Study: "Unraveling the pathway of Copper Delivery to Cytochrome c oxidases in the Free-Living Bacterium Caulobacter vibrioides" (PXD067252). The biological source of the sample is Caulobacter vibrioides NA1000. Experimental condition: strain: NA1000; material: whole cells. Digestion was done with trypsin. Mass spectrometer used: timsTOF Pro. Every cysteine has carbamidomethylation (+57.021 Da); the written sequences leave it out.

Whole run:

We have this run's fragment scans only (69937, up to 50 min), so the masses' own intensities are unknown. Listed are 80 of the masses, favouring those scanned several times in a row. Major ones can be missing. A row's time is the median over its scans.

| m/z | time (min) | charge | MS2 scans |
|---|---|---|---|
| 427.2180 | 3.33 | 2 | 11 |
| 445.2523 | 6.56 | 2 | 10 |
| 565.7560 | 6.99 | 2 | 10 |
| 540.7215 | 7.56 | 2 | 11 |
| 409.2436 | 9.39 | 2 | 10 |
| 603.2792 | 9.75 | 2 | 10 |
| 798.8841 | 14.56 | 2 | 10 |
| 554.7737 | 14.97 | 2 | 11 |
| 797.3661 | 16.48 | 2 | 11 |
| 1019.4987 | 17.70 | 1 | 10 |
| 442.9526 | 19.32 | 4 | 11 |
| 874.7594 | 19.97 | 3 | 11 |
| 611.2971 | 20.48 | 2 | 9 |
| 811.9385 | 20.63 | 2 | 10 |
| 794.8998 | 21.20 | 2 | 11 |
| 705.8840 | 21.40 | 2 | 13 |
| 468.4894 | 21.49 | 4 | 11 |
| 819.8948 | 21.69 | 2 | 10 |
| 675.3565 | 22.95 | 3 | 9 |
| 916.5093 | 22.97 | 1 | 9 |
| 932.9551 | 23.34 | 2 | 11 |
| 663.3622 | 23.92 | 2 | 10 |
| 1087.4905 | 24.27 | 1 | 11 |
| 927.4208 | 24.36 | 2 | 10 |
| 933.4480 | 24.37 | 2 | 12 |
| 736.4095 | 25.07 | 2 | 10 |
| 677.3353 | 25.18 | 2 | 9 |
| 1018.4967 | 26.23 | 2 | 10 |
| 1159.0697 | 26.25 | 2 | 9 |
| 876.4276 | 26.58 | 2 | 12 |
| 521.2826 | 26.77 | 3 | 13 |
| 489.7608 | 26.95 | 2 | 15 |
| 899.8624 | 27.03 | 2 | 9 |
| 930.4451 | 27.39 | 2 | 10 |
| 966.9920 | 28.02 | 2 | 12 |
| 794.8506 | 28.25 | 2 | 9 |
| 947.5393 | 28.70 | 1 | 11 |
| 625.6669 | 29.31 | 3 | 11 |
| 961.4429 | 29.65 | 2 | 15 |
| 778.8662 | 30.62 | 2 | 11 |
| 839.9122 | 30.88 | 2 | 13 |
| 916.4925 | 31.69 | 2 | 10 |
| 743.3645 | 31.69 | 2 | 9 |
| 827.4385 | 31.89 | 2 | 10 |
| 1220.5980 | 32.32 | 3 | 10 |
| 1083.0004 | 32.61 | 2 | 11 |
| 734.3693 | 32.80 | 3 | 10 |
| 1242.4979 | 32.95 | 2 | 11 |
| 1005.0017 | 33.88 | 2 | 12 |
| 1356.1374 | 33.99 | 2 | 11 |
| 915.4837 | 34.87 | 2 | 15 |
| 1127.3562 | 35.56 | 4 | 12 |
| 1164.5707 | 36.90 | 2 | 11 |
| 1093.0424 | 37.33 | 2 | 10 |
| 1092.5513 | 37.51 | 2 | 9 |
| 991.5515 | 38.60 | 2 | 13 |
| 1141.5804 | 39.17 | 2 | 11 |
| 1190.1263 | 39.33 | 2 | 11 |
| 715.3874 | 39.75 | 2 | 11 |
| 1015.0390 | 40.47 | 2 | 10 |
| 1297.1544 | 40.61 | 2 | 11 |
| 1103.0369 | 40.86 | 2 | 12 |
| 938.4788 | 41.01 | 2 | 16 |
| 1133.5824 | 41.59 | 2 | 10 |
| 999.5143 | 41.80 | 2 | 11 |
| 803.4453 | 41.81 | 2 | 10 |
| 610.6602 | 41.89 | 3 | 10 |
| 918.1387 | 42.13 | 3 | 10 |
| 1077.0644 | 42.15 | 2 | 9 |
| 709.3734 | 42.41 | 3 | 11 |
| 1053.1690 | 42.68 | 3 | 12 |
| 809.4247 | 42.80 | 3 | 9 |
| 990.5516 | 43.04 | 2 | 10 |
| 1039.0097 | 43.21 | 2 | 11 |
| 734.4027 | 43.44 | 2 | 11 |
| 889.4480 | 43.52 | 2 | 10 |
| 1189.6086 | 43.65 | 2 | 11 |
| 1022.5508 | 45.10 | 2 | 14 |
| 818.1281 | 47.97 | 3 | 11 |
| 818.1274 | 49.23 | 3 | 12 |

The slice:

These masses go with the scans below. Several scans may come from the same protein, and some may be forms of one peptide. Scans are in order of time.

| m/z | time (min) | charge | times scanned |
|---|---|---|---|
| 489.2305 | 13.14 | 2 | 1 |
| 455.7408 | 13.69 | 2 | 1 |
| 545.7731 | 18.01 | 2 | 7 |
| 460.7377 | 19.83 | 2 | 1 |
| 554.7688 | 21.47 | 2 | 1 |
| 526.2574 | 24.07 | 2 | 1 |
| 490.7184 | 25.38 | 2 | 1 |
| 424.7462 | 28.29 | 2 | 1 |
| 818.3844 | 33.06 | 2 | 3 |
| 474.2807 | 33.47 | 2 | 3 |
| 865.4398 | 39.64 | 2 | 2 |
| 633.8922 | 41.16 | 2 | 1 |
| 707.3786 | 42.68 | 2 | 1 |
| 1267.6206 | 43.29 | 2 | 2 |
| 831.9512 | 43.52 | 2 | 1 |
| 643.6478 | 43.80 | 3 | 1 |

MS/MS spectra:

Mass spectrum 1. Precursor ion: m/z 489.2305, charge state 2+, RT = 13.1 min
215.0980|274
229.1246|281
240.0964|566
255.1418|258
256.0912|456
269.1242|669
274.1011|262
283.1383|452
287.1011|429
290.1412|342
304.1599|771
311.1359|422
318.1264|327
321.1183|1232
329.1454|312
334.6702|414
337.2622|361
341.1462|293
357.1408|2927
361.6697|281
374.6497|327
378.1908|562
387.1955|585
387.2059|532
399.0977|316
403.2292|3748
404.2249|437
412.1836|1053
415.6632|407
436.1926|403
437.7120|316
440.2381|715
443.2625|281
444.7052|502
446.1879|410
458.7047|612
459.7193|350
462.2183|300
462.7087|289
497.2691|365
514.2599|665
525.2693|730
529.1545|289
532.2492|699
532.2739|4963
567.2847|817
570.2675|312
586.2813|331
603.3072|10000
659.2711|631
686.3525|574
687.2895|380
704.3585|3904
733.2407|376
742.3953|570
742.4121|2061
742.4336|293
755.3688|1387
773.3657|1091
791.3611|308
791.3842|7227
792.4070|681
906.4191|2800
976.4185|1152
Candidate: ADSTAEVER (near certain)
Source protein: diguanylate cyclase (dgcB, A0A0H3CAN8)
Matched peaks:
215.0980|274 (?)
229.1246|281 (?)
240.0964|566 (?)
255.1418|258 (?)
256.0912|456 (b3-18)
269.1242|669 (?)
274.1011|262 (b3)
283.1383|452 (?)
287.1011|429 (?)
290.1412|342 (?)
304.1599|771 (y2)
311.1359|422 (?)
318.1264|327 (?)
321.1183|1232 (?)
329.1454|312 (?)
334.6702|414 (?)
337.2622|361 (?)
341.1462|293 (?)
357.1408|2927 (b4-18)
361.6697|281 (?)
374.6497|327 (?)
378.1908|562 (?)
387.1955|585 (y7-18(2+))
387.2059|532 (?)
399.0977|316 (?)
403.2292|3748 (y3)
404.2249|437 (?)
412.1836|1053 (?)
415.6632|407 (?)
436.1926|403 (?)
437.7120|316 (?)
440.2381|715 (?)
443.2625|281 (?)
444.7052|502 (y8-18(2+))
446.1879|410 (b5)
458.7047|612 (?)
459.7193|350 (?)
462.2183|300 (?)
462.7087|289 (?)
497.2691|365 (?)
514.2599|665 (y4-18)
525.2693|730 (?)
529.1545|289 (?)
532.2492|699 (?)
532.2739|4963 (y4)
567.2847|817 (?)
570.2675|312 (?)
586.2813|331 (y5-17)
603.3072|10000 (y5)
659.2711|631 (?)
686.3525|574 (y6-18)
687.2895|380 (?)
704.3585|3904 (y6)
733.2407|376 (?)
742.3953|570 (?)
742.4121|2061 (?)
742.4336|293 (?)
755.3688|1387 (?)
773.3657|1091 (y7-18)
791.3611|308 (?)
791.3842|7227 (y7)
792.4070|681 (?)
906.4191|2800 (y8)
976.4185|1152 (?)

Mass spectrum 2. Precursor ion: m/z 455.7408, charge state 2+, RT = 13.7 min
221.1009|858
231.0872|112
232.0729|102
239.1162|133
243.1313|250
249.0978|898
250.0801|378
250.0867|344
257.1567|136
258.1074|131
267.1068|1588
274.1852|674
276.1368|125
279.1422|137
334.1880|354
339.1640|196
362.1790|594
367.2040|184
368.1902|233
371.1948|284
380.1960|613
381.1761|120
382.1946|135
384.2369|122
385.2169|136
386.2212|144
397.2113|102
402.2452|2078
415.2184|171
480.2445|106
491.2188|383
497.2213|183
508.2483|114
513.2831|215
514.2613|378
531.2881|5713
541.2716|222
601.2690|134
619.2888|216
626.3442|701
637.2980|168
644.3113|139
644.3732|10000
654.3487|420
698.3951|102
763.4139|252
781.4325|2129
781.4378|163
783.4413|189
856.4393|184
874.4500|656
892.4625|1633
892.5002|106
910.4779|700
Candidate: EHLEQVR (near certain)
Source protein: diguanylate cyclase (dgcB, A0A0H3CAN8)
Matched peaks:
221.1009|858 (?)
231.0872|112 (?)
232.0729|102 (?)
239.1162|133 (a2)
243.1313|250 (?)
249.0978|898 (b2-18)
250.0801|378 (?)
250.0867|344 (?)
257.1567|136 (y2-17)
258.1074|131 (EQ internal)
267.1068|1588 (b2)
274.1852|674 (y2)
276.1368|125 (?)
279.1422|137 (?)
334.1880|354 (?)
339.1640|196 (?)
362.1790|594 (b3-18)
367.2040|184 (?)
368.1902|233 (?)
371.1948|284 (LEQ internal)
380.1960|613 (b3)
381.1761|120 (?)
382.1946|135 (?)
384.2369|122 (y3-18)
385.2169|136 (y3-17)
386.2212|144 (?)
397.2113|102 (?)
402.2452|2078 (y3)
415.2184|171 (?)
480.2445|106 (?)
491.2188|383 (b4-18)
497.2213|183 (?)
508.2483|114 (HLEQ internal)
513.2831|215 (y4-18)
514.2613|378 (y4-17)
531.2881|5713 (y4)
541.2716|222 (?)
601.2690|134 (?)
619.2888|216 (b5-18)
626.3442|701 (?)
637.2980|168 (b5)
644.3113|139 (?)
644.3732|10000 (y5)
654.3487|420 (?)
698.3951|102 (?)
763.4139|252 (y6-18)
781.4325|2129 (y6)
781.4378|163 (?)
783.4413|189 (?)
856.4393|184 (?)
874.4500|656 (?)
892.4625|1633 (?)
892.5002|106 (?)
910.4779|700 (prec)

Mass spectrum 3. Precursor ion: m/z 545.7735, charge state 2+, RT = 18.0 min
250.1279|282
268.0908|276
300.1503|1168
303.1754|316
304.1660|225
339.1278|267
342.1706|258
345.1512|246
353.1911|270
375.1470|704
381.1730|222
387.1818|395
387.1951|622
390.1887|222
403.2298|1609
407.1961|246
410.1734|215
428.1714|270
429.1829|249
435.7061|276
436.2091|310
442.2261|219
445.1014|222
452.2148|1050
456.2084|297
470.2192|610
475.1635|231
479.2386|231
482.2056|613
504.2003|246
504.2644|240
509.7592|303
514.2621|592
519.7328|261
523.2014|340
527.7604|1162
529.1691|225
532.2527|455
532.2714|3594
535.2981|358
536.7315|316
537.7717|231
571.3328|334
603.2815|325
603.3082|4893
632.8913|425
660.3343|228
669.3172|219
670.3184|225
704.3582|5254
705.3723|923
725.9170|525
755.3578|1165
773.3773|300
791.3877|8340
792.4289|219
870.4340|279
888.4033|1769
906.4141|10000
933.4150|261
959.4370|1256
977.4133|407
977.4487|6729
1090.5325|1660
Relative to scan 1, this peptide measures about 113.09 Da heavier. The peaks in common include scan 1's y2, y3, y4, y5, y6, y7 and y8. Shifted by that mass: scan 1's b3 to 387.1818 (b4 here).
Candidate: LADSTAEVER (near certain)
Source protein: diguanylate cyclase (dgcB, A0A0H3CAN8)
Matched peaks:
250.1279|282 (?)
268.0908|276 (?)
300.1503|1168 (b3)
303.1754|316 (?)
304.1660|225 (y2)
339.1278|267 (?)
342.1706|258 (?)
345.1512|246 (?)
353.1911|270 (?)
375.1470|704 (ADST internal)
381.1730|222 (?)
387.1818|395 (b4)
387.1951|622 (y7-18(2+))
390.1887|222 (?)
403.2298|1609 (y3)
407.1961|246 (?)
410.1734|215 (?)
428.1714|270 (?)
429.1829|249 (?)
435.7061|276 (?)
436.2091|310 (?)
442.2261|219 (?)
445.1014|222 (?)
452.2148|1050 (?)
456.2084|297 (?)
470.2192|610 (b5-18)
475.1635|231 (?)
479.2386|231 (?)
482.2056|613 (?)
504.2003|246 (?)
504.2644|240 (?)
509.7592|303 (?)
514.2621|592 (y4-18)
519.7328|261 (?)
523.2014|340 (?)
527.7604|1162 (?)
529.1691|225 (?)
532.2527|455 (?)
532.2714|3594 (y4)
535.2981|358 (?)
536.7315|316 (?)
537.7717|231 (?)
571.3328|334 (?)
603.2815|325 (?)
603.3082|4893 (y5)
632.8913|425 (?)
660.3343|228 (?)
669.3172|219 (?)
670.3184|225 (?)
704.3582|5254 (y6)
705.3723|923 (?)
725.9170|525 (?)
755.3578|1165 (?)
773.3773|300 (y7-18)
791.3877|8340 (y7)
792.4289|219 (?)
870.4340|279 (?)
888.4033|1769 (y8-18)
906.4141|10000 (y8)
933.4150|261 (?)
959.4370|1256 (y9-18)
977.4133|407 (?)
977.4487|6729 (y9)
1090.5325|1660 (prec)

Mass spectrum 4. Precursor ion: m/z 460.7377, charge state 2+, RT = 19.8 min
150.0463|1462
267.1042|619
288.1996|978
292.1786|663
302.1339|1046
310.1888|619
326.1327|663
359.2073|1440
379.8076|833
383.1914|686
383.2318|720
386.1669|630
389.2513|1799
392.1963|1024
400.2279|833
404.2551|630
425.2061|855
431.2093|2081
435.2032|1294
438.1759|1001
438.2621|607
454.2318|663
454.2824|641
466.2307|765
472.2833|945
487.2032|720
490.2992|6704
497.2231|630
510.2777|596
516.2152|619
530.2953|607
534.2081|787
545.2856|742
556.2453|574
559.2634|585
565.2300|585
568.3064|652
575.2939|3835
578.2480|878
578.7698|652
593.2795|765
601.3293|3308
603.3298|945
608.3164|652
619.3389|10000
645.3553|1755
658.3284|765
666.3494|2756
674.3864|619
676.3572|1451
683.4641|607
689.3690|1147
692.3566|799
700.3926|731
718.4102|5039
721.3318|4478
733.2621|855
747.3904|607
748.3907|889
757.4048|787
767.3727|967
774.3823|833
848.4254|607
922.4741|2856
Candidate: SDVETTLR (near certain)
Source protein: diguanylate cyclase (dgcB, A0A0H3CAN8)
Matched peaks:
150.0463|1462 (?)
267.1042|619 (?)
288.1996|978 (y2)
292.1786|663 (?)
302.1339|1046 (b3)
310.1888|619 (?)
326.1327|663 (?)
359.2073|1440 (?)
379.8076|833 (?)
383.1914|686 (?)
383.2318|720 (?)
386.1669|630 (?)
389.2513|1799 (y3)
392.1963|1024 (?)
400.2279|833 (?)
404.2551|630 (?)
425.2061|855 (?)
431.2093|2081 (?)
435.2032|1294 (?)
438.1759|1001 (?)
438.2621|607 (?)
454.2318|663 (?)
454.2824|641 (?)
466.2307|765 (?)
472.2833|945 (y4-18)
487.2032|720 (?)
490.2992|6704 (y4)
497.2231|630 (?)
510.2777|596 (?)
516.2152|619 (?)
530.2953|607 (?)
534.2081|787 (?)
545.2856|742 (?)
556.2453|574 (?)
559.2634|585 (?)
565.2300|585 (?)
568.3064|652 (?)
575.2939|3835 (?)
578.2480|878 (?)
578.7698|652 (?)
593.2795|765 (?)
601.3293|3308 (y5-18)
603.3298|945 (?)
608.3164|652 (?)
619.3389|10000 (y5)
645.3553|1755 (?)
658.3284|765 (?)
666.3494|2756 (?)
674.3864|619 (?)
676.3572|1451 (?)
683.4641|607 (?)
689.3690|1147 (?)
692.3566|799 (?)
700.3926|731 (y6-18)
718.4102|5039 (y6)
721.3318|4478 (?)
733.2621|855 (?)
747.3904|607 (?)
748.3907|889 (?)
757.4048|787 (?)
767.3727|967 (?)
774.3823|833 (?)
848.4254|607 (?)
922.4741|2856 (?)

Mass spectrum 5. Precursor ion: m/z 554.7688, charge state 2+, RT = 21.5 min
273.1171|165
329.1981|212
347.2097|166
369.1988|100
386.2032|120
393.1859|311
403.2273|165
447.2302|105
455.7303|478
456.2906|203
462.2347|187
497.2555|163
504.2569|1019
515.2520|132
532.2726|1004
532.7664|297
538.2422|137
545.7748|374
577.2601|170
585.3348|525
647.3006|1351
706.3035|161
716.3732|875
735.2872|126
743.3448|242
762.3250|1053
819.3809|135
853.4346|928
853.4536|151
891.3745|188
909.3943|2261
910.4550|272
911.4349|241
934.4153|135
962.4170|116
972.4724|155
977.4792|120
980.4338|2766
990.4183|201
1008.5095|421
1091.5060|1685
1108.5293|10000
Candidate: KAFDDELDR (near certain)
Source protein: diguanylate cyclase (dgcB, A0A0H3CAN8)
Matched peaks:
273.1171|165 (y2-17)
329.1981|212 (b3-18)
347.2097|166 (b3)
369.1988|100 (?)
386.2032|120 (y3-17)
393.1859|311 (?)
403.2273|165 (y3)
447.2302|105 (?)
455.7303|478 (?)
456.2906|203 (?)
462.2347|187 (b4)
497.2555|163 (?)
504.2569|1019 (?)
515.2520|132 (y4-17)
532.2726|1004 (y4)
532.7664|297 (?)
538.2422|137 (?)
545.7748|374 (?)
577.2601|170 (b5)
585.3348|525 (?)
647.3006|1351 (y5)
706.3035|161 (b6)
716.3732|875 (?)
735.2872|126 (?)
743.3448|242 (?)
762.3250|1053 (y6)
819.3809|135 (b7)
853.4346|928 (?)
853.4536|151 (?)
891.3745|188 (y7-18)
909.3943|2261 (y7)
910.4550|272 (?)
911.4349|241 (?)
934.4153|135 (b8)
962.4170|116 (y8-18)
972.4724|155 (?)
977.4792|120 (?)
980.4338|2766 (y8)
990.4183|201 (?)
1008.5095|421 (?)
1091.5060|1685 (?)
1108.5293|10000 (prec)

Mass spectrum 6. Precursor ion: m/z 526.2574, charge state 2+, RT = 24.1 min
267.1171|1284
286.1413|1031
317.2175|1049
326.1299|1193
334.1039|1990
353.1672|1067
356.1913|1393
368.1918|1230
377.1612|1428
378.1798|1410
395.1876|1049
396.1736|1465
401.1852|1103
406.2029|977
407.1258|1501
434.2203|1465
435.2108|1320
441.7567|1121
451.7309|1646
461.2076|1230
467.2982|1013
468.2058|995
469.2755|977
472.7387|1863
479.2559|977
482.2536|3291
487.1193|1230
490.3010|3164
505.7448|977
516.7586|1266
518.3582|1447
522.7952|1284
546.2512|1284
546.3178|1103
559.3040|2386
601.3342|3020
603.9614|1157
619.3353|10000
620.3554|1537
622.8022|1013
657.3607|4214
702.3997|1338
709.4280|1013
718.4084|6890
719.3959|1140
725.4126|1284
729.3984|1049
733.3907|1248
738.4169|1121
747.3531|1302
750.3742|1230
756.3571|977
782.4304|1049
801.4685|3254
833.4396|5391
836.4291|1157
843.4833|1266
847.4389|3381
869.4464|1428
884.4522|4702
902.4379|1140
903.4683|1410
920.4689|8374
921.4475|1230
Compared with scan 4, this peptide measures about 131.04 Da heavier. Shared peaks include scan 4's y4, y5 and y6.
Candidate: MSDVETTLR (near certain)
Source protein: diguanylate cyclase (dgcB, A0A0H3CAN8)
Matched peaks:
267.1171|1284 (?)
286.1413|1031 (?)
317.2175|1049 (?)
326.1299|1193 (?)
334.1039|1990 (b3)
353.1672|1067 (?)
356.1913|1393 (?)
368.1918|1230 (?)
377.1612|1428 (?)
378.1798|1410 (?)
395.1876|1049 (?)
396.1736|1465 (?)
401.1852|1103 (?)
406.2029|977 (?)
407.1258|1501 (?)
434.2203|1465 (?)
435.2108|1320 (?)
441.7567|1121 (?)
451.7309|1646 (y8-18(2+))
461.2076|1230 (?)
467.2982|1013 (?)
468.2058|995 (?)
469.2755|977 (?)
472.7387|1863 (?)
479.2559|977 (?)
482.2536|3291 (?)
487.1193|1230 (?)
490.3010|3164 (y4)
505.7448|977 (?)
516.7586|1266 (?)
518.3582|1447 (?)
522.7952|1284 (?)
546.2512|1284 (?)
546.3178|1103 (?)
559.3040|2386 (?)
601.3342|3020 (y5-18)
603.9614|1157 (?)
619.3353|10000 (y5)
620.3554|1537 (?)
622.8022|1013 (?)
657.3607|4214 (?)
702.3997|1338 (?)
709.4280|1013 (?)
718.4084|6890 (y6)
719.3959|1140 (?)
725.4126|1284 (?)
729.3984|1049 (?)
733.3907|1248 (?)
738.4169|1121 (?)
747.3531|1302 (?)
750.3742|1230 (?)
756.3571|977 (?)
782.4304|1049 (?)
801.4685|3254 (?)
833.4396|5391 (y7)
836.4291|1157 (?)
843.4833|1266 (?)
847.4389|3381 (?)
869.4464|1428 (?)
884.4522|4702 (?)
902.4379|1140 (?)
903.4683|1410 (?)
920.4689|8374 (y8)
921.4475|1230 (?)

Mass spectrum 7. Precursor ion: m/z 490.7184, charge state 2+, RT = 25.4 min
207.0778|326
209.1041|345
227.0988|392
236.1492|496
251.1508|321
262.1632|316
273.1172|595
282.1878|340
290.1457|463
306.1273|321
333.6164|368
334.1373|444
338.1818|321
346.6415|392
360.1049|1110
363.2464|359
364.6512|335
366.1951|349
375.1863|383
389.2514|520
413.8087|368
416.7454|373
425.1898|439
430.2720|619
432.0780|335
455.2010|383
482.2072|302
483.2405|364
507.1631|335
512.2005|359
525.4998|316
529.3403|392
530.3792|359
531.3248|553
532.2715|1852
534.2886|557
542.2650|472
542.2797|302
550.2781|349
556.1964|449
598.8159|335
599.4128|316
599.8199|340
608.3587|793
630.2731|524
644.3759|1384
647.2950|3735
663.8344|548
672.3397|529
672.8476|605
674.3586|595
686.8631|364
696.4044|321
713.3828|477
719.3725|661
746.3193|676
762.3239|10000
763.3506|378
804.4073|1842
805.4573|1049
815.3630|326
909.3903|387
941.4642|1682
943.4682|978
Against scan 5, this peptide measures about 128.10 Da lighter. Shared peaks include scan 5's y4, y5, y6 and y7. Shifted by that mass: scan 5's b4 to 334.1373 (b3 here).
Candidate: AFDDELDR (near certain)
Source protein: diguanylate cyclase (dgcB, A0A0H3CAN8)
Matched peaks:
207.0778|326 (?)
209.1041|345 (?)
227.0988|392 (?)
236.1492|496 (?)
251.1508|321 (?)
262.1632|316 (?)
273.1172|595 (y2-17)
282.1878|340 (?)
290.1457|463 (y2)
306.1273|321 (?)
333.6164|368 (?)
334.1373|444 (b3)
338.1818|321 (?)
346.6415|392 (?)
360.1049|1110 (DDE internal)
363.2464|359 (?)
364.6512|335 (?)
366.1951|349 (?)
375.1863|383 (?)
389.2514|520 (?)
413.8087|368 (?)
416.7454|373 (?)
425.1898|439 (?)
430.2720|619 (?)
432.0780|335 (?)
455.2010|383 (y7(2+))
482.2072|302 (prec-17(2+))
483.2405|364 (?)
507.1631|335 (?)
512.2005|359 (?)
525.4998|316 (?)
529.3403|392 (?)
530.3792|359 (?)
531.3248|553 (?)
532.2715|1852 (y4)
534.2886|557 (?)
542.2650|472 (?)
542.2797|302 (?)
550.2781|349 (?)
556.1964|449 (?)
598.8159|335 (?)
599.4128|316 (?)
599.8199|340 (?)
608.3587|793 (?)
630.2731|524 (y5-17)
644.3759|1384 (?)
647.2950|3735 (y5)
663.8344|548 (?)
672.3397|529 (?)
672.8476|605 (?)
674.3586|595 (?)
686.8631|364 (?)
696.4044|321 (?)
713.3828|477 (?)
719.3725|661 (?)
746.3193|676 (?)
762.3239|10000 (y6)
763.3506|378 (?)
804.4073|1842 (?)
805.4573|1049 (?)
815.3630|326 (?)
909.3903|387 (y7)
941.4642|1682 (?)
943.4682|978 (?)
Looks chimeric with: KFLAAHCDVGVVR/3 at m/z 491.26, with b3 389.2514, y5 529.3403, b5 531.3248, y8 941.4642

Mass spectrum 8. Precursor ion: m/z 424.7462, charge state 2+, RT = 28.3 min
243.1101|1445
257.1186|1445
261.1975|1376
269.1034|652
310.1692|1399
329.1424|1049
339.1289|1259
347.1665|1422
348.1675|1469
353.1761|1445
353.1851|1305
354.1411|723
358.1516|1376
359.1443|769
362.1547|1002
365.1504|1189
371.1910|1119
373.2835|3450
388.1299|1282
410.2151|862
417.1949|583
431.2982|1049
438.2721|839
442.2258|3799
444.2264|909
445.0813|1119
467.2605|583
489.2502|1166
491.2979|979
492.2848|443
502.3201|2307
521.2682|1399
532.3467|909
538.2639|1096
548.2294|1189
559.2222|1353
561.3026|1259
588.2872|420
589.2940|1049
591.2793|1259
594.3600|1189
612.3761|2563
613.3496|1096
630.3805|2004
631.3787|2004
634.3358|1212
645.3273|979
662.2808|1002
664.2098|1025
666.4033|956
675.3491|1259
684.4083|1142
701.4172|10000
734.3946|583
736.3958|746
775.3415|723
Candidate: FAQELIK (near certain)
Source protein: 1-deoxy-D-xylulose-5-phosphate synthase (dxs, B8GXC4)
Matched peaks:
243.1101|1445 (?)
257.1186|1445 (?)
261.1975|1376 (?)
269.1034|652 (?)
310.1692|1399 (?)
329.1424|1049 (AQE internal)
339.1289|1259 (?)
347.1665|1422 (b3)
348.1675|1469 (?)
353.1761|1445 (?)
353.1851|1305 (?)
354.1411|723 (?)
358.1516|1376 (?)
359.1443|769 (?)
362.1547|1002 (?)
365.1504|1189 (?)
371.1910|1119 (QEL internal)
373.2835|3450 (y3)
388.1299|1282 (?)
410.2151|862 (?)
417.1949|583 (?)
431.2982|1049 (?)
438.2721|839 (?)
442.2258|3799 (AQEL internal)
444.2264|909 (?)
445.0813|1119 (?)
467.2605|583 (?)
489.2502|1166 (?)
491.2979|979 (?)
492.2848|443 (?)
502.3201|2307 (y4)
521.2682|1399 (?)
532.3467|909 (?)
538.2639|1096 (?)
548.2294|1189 (?)
559.2222|1353 (?)
561.3026|1259 (a5)
588.2872|420 (?)
589.2940|1049 (b5)
591.2793|1259 (?)
594.3600|1189 (?)
612.3761|2563 (y5-18)
613.3496|1096 (y5-17)
630.3805|2004 (y5)
631.3787|2004 (?)
634.3358|1212 (?)
645.3273|979 (?)
662.2808|1002 (?)
664.2098|1025 (?)
666.4033|956 (?)
675.3491|1259 (?)
684.4083|1142 (?)
701.4172|10000 (y6)
734.3946|583 (?)
736.3958|746 (?)
775.3415|723 (?)

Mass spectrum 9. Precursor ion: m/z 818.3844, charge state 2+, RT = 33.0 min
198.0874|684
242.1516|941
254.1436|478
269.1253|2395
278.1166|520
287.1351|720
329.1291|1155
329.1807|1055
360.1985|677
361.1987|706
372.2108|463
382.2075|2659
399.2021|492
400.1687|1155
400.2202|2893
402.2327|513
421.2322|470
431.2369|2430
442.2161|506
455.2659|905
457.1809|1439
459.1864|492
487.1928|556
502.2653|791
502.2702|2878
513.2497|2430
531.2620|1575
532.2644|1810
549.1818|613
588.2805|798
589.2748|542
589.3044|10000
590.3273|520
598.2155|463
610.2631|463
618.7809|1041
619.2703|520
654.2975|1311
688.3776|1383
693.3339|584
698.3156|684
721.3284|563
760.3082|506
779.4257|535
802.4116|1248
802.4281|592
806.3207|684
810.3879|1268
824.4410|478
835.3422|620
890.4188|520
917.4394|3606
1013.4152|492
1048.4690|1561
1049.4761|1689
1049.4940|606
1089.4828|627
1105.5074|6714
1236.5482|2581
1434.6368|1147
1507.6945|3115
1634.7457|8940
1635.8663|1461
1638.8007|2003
Candidate: GALSAMGMDNVSAAGAGR (near certain)
Source protein: 1-deoxy-D-xylulose-5-phosphate synthase (dxs, B8GXC4)
Matched peaks:
198.0874|684 (?)
242.1516|941 (b3)
254.1436|478 (?)
269.1253|2395 (?)
278.1166|520 (?)
287.1351|720 (SAAG internal)
329.1291|1155 (?)
329.1807|1055 (b4)
360.1985|677 (y4)
361.1987|706 (?)
372.2108|463 (?)
382.2075|2659 (b5-18)
399.2021|492 (?)
400.1687|1155 (?)
400.2202|2893 (b5)
402.2327|513 (?)
421.2322|470 (?)
431.2369|2430 (y5)
442.2161|506 (?)
455.2659|905 (?)
457.1809|1439 (?)
459.1864|492 (?)
487.1928|556 (?)
502.2653|791 (?)
502.2702|2878 (y6)
513.2497|2430 (b6-18)
531.2620|1575 (b6)
532.2644|1810 (?)
549.1818|613 (?)
588.2805|798 (b7)
589.2748|542 (?)
589.3044|10000 (y7)
590.3273|520 (?)
598.2155|463 (?)
610.2631|463 (y13-17(2+))
618.7809|1041 (y13(2+))
619.2703|520 (?)
654.2975|1311 (y14(2+))
688.3776|1383 (y8)
693.3339|584 (?)
698.3156|684 (?)
721.3284|563 (?)
760.3082|506 (?)
779.4257|535 (?)
802.4116|1248 (y9)
802.4281|592 (?)
806.3207|684 (?)
810.3879|1268 (?)
824.4410|478 (?)
835.3422|620 (?)
890.4188|520 (?)
917.4394|3606 (y10)
1013.4152|492 (?)
1048.4690|1561 (y11)
1049.4761|1689 (y11 iso1)
1049.4940|606 (?)
1089.4828|627 (?)
1105.5074|6714 (y12)
1236.5482|2581 (y13)
1434.6368|1147 (?)
1507.6945|3115 (y16)
1634.7457|8940 (?)
1635.8663|1461 (?)
1638.8007|2003 (?)

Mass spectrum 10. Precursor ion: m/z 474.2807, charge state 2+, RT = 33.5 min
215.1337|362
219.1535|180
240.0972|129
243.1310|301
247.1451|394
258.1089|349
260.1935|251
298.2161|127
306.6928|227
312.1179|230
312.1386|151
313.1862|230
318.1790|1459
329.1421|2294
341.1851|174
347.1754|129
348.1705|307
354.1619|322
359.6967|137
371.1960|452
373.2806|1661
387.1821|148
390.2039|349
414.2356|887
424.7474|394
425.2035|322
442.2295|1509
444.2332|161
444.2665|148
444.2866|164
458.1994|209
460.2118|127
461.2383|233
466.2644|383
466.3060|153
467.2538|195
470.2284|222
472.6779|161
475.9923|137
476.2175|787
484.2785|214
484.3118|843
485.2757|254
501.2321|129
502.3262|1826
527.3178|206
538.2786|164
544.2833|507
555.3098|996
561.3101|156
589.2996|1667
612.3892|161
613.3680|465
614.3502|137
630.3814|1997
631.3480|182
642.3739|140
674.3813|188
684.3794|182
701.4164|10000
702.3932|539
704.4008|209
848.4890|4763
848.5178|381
Against scan 8, this peptide measures about 99.07 Da heavier. Shared peaks include scan 8's y3, y4, y5 and y6.
Candidate: VFAQELIK (near certain)
Source protein: 1-deoxy-D-xylulose-5-phosphate synthase (dxs, B8GXC4)
Matched peaks:
215.1337|362 (?)
219.1535|180 (a2)
240.0972|129 (QE-18 internal)
243.1310|301 (?)
247.1451|394 (b2)
258.1089|349 (QE internal)
260.1935|251 (y2)
298.2161|127 (?)
306.6928|227 (y5-18(2+))
312.1179|230 (?)
312.1386|151 (?)
313.1862|230 (?)
318.1790|1459 (b3)
329.1421|2294 (?)
341.1851|174 (?)
347.1754|129 (?)
348.1705|307 (?)
354.1619|322 (?)
359.6967|137 (?)
371.1960|452 (?)
373.2806|1661 (y3)
387.1821|148 (?)
390.2039|349 (?)
414.2356|887 (?)
424.7474|394 (y7(2+))
425.2035|322 (?)
442.2295|1509 (AQEL internal)
444.2332|161 (?)
444.2665|148 (?)
444.2866|164 (?)
458.1994|209 (?)
460.2118|127 (?)
461.2383|233 (?)
466.2644|383 (?)
466.3060|153 (?)
467.2538|195 (?)
470.2284|222 (?)
472.6779|161 (?)
475.9923|137 (?)
476.2175|787 (?)
484.2785|214 (QELI internal)
484.3118|843 (y4-18)
485.2757|254 (?)
501.2321|129 (?)
502.3262|1826 (y4)
527.3178|206 (?)
538.2786|164 (?)
544.2833|507 (?)
555.3098|996 (?)
561.3101|156 (?)
589.2996|1667 (?)
612.3892|161 (?)
613.3680|465 (?)
614.3502|137 (?)
630.3814|1997 (y5)
631.3480|182 (?)
642.3739|140 (?)
674.3813|188 (?)
684.3794|182 (y6-17)
701.4164|10000 (y6)
702.3932|539 (?)
704.4008|209 (?)
848.4890|4763 (y7)
848.5178|381 (?)

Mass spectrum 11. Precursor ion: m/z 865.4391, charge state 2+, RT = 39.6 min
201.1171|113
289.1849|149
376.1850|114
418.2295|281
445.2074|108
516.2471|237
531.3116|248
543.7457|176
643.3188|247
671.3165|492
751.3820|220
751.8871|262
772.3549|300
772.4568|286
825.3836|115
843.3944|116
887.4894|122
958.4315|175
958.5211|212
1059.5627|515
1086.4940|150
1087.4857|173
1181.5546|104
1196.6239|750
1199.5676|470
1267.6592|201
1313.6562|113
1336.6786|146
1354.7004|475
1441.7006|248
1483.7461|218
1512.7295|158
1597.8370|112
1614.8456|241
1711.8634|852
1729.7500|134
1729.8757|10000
Candidate: DLFSAHTADQLIEAAK (near certain)
Source protein: 2-dehydro-3-deoxygluconokinase (CCNA_01110, A0A0H3C5K3)
Matched peaks:
201.1171|113 (?)
289.1849|149 (y3)
376.1850|114 (b3)
418.2295|281 (y4)
445.2074|108 (b4-18)
516.2471|237 (b5-18)
531.3116|248 (y5)
543.7457|176 (b10(2+))
643.3188|247 (a6)
671.3165|492 (b6)
751.3820|220 (y14(2+))
751.8871|262 (y14(2+) iso1)
772.3549|300 (b7)
772.4568|286 (y7)
825.3836|115 (b8-18)
843.3944|116 (b8)
887.4894|122 (y8)
958.4315|175 (b9)
958.5211|212 (y9)
1059.5627|515 (y10)
1086.4940|150 (b10)
1087.4857|173 (?)
1181.5546|104 (b11-18)
1196.6239|750 (y11)
1199.5676|470 (b11)
1267.6592|201 (y12)
1313.6562|113 (?)
1336.6786|146 (y13-18)
1354.7004|475 (y13)
1441.7006|248 (b13)
1483.7461|218 (y14-18)
1512.7295|158 (b14)
1597.8370|112 (y15-17)
1614.8456|241 (y15)
1711.8634|852 (?)
1729.7500|134 (?)
1729.8757|10000 (prec)

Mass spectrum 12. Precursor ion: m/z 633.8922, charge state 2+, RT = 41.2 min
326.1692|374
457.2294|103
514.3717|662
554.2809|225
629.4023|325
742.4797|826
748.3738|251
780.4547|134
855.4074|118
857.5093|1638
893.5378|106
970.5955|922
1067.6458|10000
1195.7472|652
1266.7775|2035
Candidate: AKPLDLDLLLR (near certain)
Source protein: 1-deoxy-D-xylulose-5-phosphate synthase (dxs, B8GXC4)
Matched peaks:
326.1692|374 (PLD internal)
457.2294|103 (LDLD internal)
514.3717|662 (y4)
554.2809|225 (PLDLD internal)
629.4023|325 (y5)
742.4797|826 (y6)
748.3738|251 (?)
780.4547|134 (?)
855.4074|118 (?)
857.5093|1638 (y7)
893.5378|106 (?)
970.5955|922 (y8)
1067.6458|10000 (y9)
1195.7472|652 (y10)
1266.7775|2035 (prec)

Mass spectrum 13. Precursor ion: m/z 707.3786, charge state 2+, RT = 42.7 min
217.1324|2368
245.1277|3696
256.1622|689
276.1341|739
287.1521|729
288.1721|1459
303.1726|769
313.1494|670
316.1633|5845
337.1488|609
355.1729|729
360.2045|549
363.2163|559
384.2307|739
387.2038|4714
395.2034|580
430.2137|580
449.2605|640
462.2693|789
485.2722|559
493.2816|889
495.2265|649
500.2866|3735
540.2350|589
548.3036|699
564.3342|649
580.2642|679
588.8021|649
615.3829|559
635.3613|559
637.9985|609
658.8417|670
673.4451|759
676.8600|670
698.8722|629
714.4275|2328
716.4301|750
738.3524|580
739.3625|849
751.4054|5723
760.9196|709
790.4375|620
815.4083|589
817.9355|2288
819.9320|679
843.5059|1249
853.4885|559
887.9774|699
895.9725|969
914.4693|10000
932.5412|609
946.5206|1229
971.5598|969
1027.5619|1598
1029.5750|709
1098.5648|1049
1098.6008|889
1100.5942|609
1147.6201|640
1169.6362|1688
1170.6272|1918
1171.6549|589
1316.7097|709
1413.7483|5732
Candidate: PFAAIYSTFLQR (near certain)
Source protein: 1-deoxy-D-xylulose-5-phosphate synthase (dxs, B8GXC4)
Matched peaks:
217.1324|2368 (a2)
245.1277|3696 (b2)
256.1622|689 (?)
276.1341|739 (?)
287.1521|729 (?)
288.1721|1459 (a3)
303.1726|769 (y2)
313.1494|670 (?)
316.1633|5845 (b3)
337.1488|609 (?)
355.1729|729 (?)
360.2045|549 (?)
363.2163|559 (?)
384.2307|739 (?)
387.2038|4714 (b4)
395.2034|580 (?)
430.2137|580 (?)
449.2605|640 (?)
462.2693|789 (?)
485.2722|559 (?)
493.2816|889 (?)
495.2265|649 (?)
500.2866|3735 (b5)
540.2350|589 (?)
548.3036|699 (?)
564.3342|649 (?)
580.2642|679 (?)
588.8021|649 (?)
615.3829|559 (?)
635.3613|559 (?)
637.9985|609 (?)
658.8417|670 (y11(2+))
673.4451|759 (?)
676.8600|670 (?)
698.8722|629 (prec-17(2+))
714.4275|2328 (?)
716.4301|750 (?)
738.3524|580 (?)
739.3625|849 (?)
751.4054|5723 (y6)
760.9196|709 (?)
790.4375|620 (?)
815.4083|589 (?)
817.9355|2288 (?)
819.9320|679 (?)
843.5059|1249 (?)
853.4885|559 (?)
887.9774|699 (?)
895.9725|969 (?)
914.4693|10000 (y7)
932.5412|609 (?)
946.5206|1229 (?)
971.5598|969 (?)
1027.5619|1598 (y8)
1029.5750|709 (?)
1098.5648|1049 (?)
1098.6008|889 (y9)
1100.5942|609 (?)
1147.6201|640 (?)
1169.6362|1688 (y10)
1170.6272|1918 (?)
1171.6549|589 (?)
1316.7097|709 (y11)
1413.7483|5732 (prec)

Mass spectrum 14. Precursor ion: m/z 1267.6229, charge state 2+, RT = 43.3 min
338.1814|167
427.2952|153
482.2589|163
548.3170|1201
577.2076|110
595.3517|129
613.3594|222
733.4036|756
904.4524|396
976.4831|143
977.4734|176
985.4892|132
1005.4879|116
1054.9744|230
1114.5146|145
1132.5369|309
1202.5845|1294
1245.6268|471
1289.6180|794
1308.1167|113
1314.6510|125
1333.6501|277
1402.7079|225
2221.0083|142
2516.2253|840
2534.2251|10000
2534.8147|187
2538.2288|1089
Candidate: ITVLGECMVELSPEAGDGGAPLYR (very likely)
Source protein: 2-dehydro-3-deoxygluconokinase (CCNA_01110, A0A0H3C5K3)
Matched peaks:
338.1814|167 (y2)
427.2952|153 (b4)
482.2589|163 (?)
548.3170|1201 (y4)
577.2076|110 (?)
595.3517|129 (b6-18)
613.3594|222 (b6)
733.4036|756 (y7)
904.4524|396 (?)
976.4831|143 (y10)
977.4734|176 (?)
985.4892|132 (b9-18)
1005.4879|116 (?)
1054.9744|230 (?)
1114.5146|145 (b10-18)
1132.5369|309 (b10)
1202.5845|1294 (y12)
1245.6268|471 (b11)
1289.6180|794 (y13)
1308.1167|113 (?)
1314.6510|125 (b12-18)
1333.6501|277 (?)
1402.7079|225 (y14)
2221.0083|142 (y21)
2516.2253|840 (?)
2534.2251|10000 (prec)
2534.8147|187 (?)
2538.2288|1089 (?)

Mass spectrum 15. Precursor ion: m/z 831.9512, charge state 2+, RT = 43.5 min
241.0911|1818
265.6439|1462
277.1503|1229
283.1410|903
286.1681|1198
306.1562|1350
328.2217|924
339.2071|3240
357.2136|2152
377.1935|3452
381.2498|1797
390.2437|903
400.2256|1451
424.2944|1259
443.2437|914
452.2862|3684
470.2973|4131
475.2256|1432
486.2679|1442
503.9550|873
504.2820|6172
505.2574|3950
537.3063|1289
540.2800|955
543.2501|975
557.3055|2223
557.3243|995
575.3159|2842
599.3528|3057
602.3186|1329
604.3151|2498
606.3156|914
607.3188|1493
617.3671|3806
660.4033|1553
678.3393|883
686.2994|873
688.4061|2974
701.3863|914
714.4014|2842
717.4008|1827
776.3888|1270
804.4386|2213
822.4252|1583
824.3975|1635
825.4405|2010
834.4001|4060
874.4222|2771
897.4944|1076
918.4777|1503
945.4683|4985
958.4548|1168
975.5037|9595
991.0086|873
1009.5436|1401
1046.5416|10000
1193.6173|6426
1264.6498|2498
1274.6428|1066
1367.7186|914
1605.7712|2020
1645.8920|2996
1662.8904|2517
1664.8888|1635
Candidate: IALTAFAGNSIVQAMR (near certain)
Source protein: TVP38/TMEM64 family membrane protein (CCNA_01607, A0A0H3C8D5)
Matched peaks:
241.0911|1818 (?)
265.6439|1462 (?)
277.1503|1229 (?)
283.1410|903 (?)
286.1681|1198 (?)
306.1562|1350 (y2)
328.2217|924 (?)
339.2071|3240 (?)
357.2136|2152 (ALTA internal)
377.1935|3452 (y3)
381.2498|1797 (b4-18)
390.2437|903 (?)
400.2256|1451 (?)
424.2944|1259 (?)
443.2437|914 (?)
452.2862|3684 (b5-18)
470.2973|4131 (b5)
475.2256|1432 (?)
486.2679|1442 (?)
503.9550|873 (?)
504.2820|6172 (?)
505.2574|3950 (y4)
537.3063|1289 (?)
540.2800|955 (?)
543.2501|975 (?)
557.3055|2223 (?)
557.3243|995 (?)
575.3159|2842 (?)
599.3528|3057 (b6-18)
602.3186|1329 (?)
604.3151|2498 (y5)
606.3156|914 (?)
607.3188|1493 (?)
617.3671|3806 (b6)
660.4033|1553 (a7)
678.3393|883 (?)
686.2994|873 (?)
688.4061|2974 (b7)
701.3863|914 (?)
714.4014|2842 (?)
717.4008|1827 (y6)
776.3888|1270 (?)
804.4386|2213 (y7)
822.4252|1583 (?)
824.3975|1635 (?)
825.4405|2010 (?)
834.4001|4060 (?)
874.4222|2771 (?)
897.4944|1076 (?)
918.4777|1503 (y8)
945.4683|4985 (?)
958.4548|1168 (?)
975.5037|9595 (y9)
991.0086|873 (?)
1009.5436|1401 (?)
1046.5416|10000 (y10)
1193.6173|6426 (y11)
1264.6498|2498 (y12)
1274.6428|1066 (?)
1367.7186|914 (?)
1605.7712|2020 (?)
1645.8920|2996 (?)
1662.8904|2517 (prec)
1664.8888|1635 (?)

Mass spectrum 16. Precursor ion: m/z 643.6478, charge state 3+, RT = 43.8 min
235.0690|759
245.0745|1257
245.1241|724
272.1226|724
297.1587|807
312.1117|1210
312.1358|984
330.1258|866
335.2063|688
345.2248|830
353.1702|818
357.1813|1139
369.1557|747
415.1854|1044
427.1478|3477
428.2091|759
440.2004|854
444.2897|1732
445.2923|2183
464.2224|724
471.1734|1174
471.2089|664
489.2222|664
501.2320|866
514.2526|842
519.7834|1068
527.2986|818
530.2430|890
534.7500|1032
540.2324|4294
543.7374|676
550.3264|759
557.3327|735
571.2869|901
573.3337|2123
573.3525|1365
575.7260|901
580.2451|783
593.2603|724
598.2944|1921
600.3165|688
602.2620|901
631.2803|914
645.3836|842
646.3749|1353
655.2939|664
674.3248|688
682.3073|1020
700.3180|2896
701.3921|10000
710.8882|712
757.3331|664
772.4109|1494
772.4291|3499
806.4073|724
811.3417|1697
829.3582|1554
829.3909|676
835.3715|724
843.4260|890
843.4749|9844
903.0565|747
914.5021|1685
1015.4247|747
Candidate: EAEDLAAEWAAAGAEVVAR (near certain)
Source protein: 2-dehydro-3-deoxygluconokinase (CCNA_01110, A0A0H3C5K3)
Matched peaks:
235.0690|759 (?)
245.0745|1257 (ED internal)
245.1241|724 (?)
272.1226|724 (AAE internal)
297.1587|807 (?)
312.1117|1210 (?)
312.1358|984 (?)
330.1258|866 (b3)
335.2063|688 (?)
345.2248|830 (y3)
353.1702|818 (?)
357.1813|1139 (?)
369.1557|747 (?)
415.1854|1044 (?)
427.1478|3477 (b4-18)
428.2091|759 (?)
440.2004|854 (?)
444.2897|1732 (y4)
445.2923|2183 (?)
464.2224|724 (?)
471.1734|1174 (?)
471.2089|664 (?)
489.2222|664 (?)
501.2320|866 (?)
514.2526|842 (?)
519.7834|1068 (?)
527.2986|818 (?)
530.2430|890 (?)
534.7500|1032 (?)
540.2324|4294 (b5-18)
543.7374|676 (?)
550.3264|759 (?)
557.3327|735 (?)
571.2869|901 (?)
573.3337|2123 (y5)
573.3525|1365 (?)
575.7260|901 (?)
580.2451|783 (?)
593.2603|724 (?)
598.2944|1921 (?)
600.3165|688 (?)
602.2620|901 (?)
631.2803|914 (?)
645.3836|842 (?)
646.3749|1353 (?)
655.2939|664 (?)
674.3248|688 (?)
682.3073|1020 (b7-18)
700.3180|2896 (b7)
701.3921|10000 (y7)
710.8882|712 (?)
757.3331|664 (?)
772.4109|1494 (?)
772.4291|3499 (y8)
806.4073|724 (?)
811.3417|1697 (b8-18)
829.3582|1554 (b8)
829.3909|676 (?)
835.3715|724 (?)
843.4260|890 (?)
843.4749|9844 (y9)
903.0565|747 (?)
914.5021|1685 (y10)
1015.4247|747 (b9)

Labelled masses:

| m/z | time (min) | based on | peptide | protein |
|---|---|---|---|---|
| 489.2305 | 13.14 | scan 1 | ADSTAEVER | dgcB |
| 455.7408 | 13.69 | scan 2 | EHLEQVR | dgcB |
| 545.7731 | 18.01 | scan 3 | LADSTAEVER | dgcB |
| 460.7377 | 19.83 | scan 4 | SDVETTLR | dgcB |
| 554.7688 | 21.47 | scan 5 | KAFDDELDR | dgcB |
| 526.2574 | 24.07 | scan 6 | MSDVETTLR | dgcB |
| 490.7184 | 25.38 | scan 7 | AFDDELDR | dgcB |
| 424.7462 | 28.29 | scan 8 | FAQELIK | dxs |
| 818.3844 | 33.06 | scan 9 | GALSAMGMDNVSAAGAGR | dxs |
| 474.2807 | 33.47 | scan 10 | VFAQELIK | dxs |
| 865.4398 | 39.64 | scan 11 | DLFSAHTADQLIEAAK | 2-dehydro-3-deoxygluconokinase (A0A0H3C5K3) |
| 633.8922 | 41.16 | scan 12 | AKPLDLDLLLR | dxs |
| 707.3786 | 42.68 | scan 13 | PFAAIYSTFLQR | dxs |
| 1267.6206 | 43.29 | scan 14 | ITVLGECMVELSPEAGDGGAPLYR | 2-dehydro-3-deoxygluconokinase (A0A0H3C5K3) |
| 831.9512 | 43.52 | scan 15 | IALTAFAGNSIVQAMR | TVP38/TMEM64 family membrane protein (A0A0H3C8D5) |
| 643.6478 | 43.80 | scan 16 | EAEDLAAEWAAAGAEVVAR | 2-dehydro-3-deoxygluconokinase (A0A0H3C5K3) |

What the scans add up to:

- Scans 1, 2, 3, 4, 5, 6 and 7: 7 peptides of diguanylate cyclase (dgcB, A0A0H3CAN8). These scans cover residues 1-9, 159-168, 171-177 and 192-200 of its 353 residues.
- Scans 8, 9, 10, 12 and 13: 5 peptides of 1-deoxy-D-xylulose-5-phosphate synthase (dxs, B8GXC4). These scans cover residues 323-330, 386-397, 540-550 and 621-638 of its 640 residues.
- Scans 11, 14 and 16: 3 peptides of 2-dehydro-3-deoxygluconokinase (CCNA_01110, A0A0H3C5K3). These scans cover residues 4-27, 112-127 and 209-227 of its 308 residues.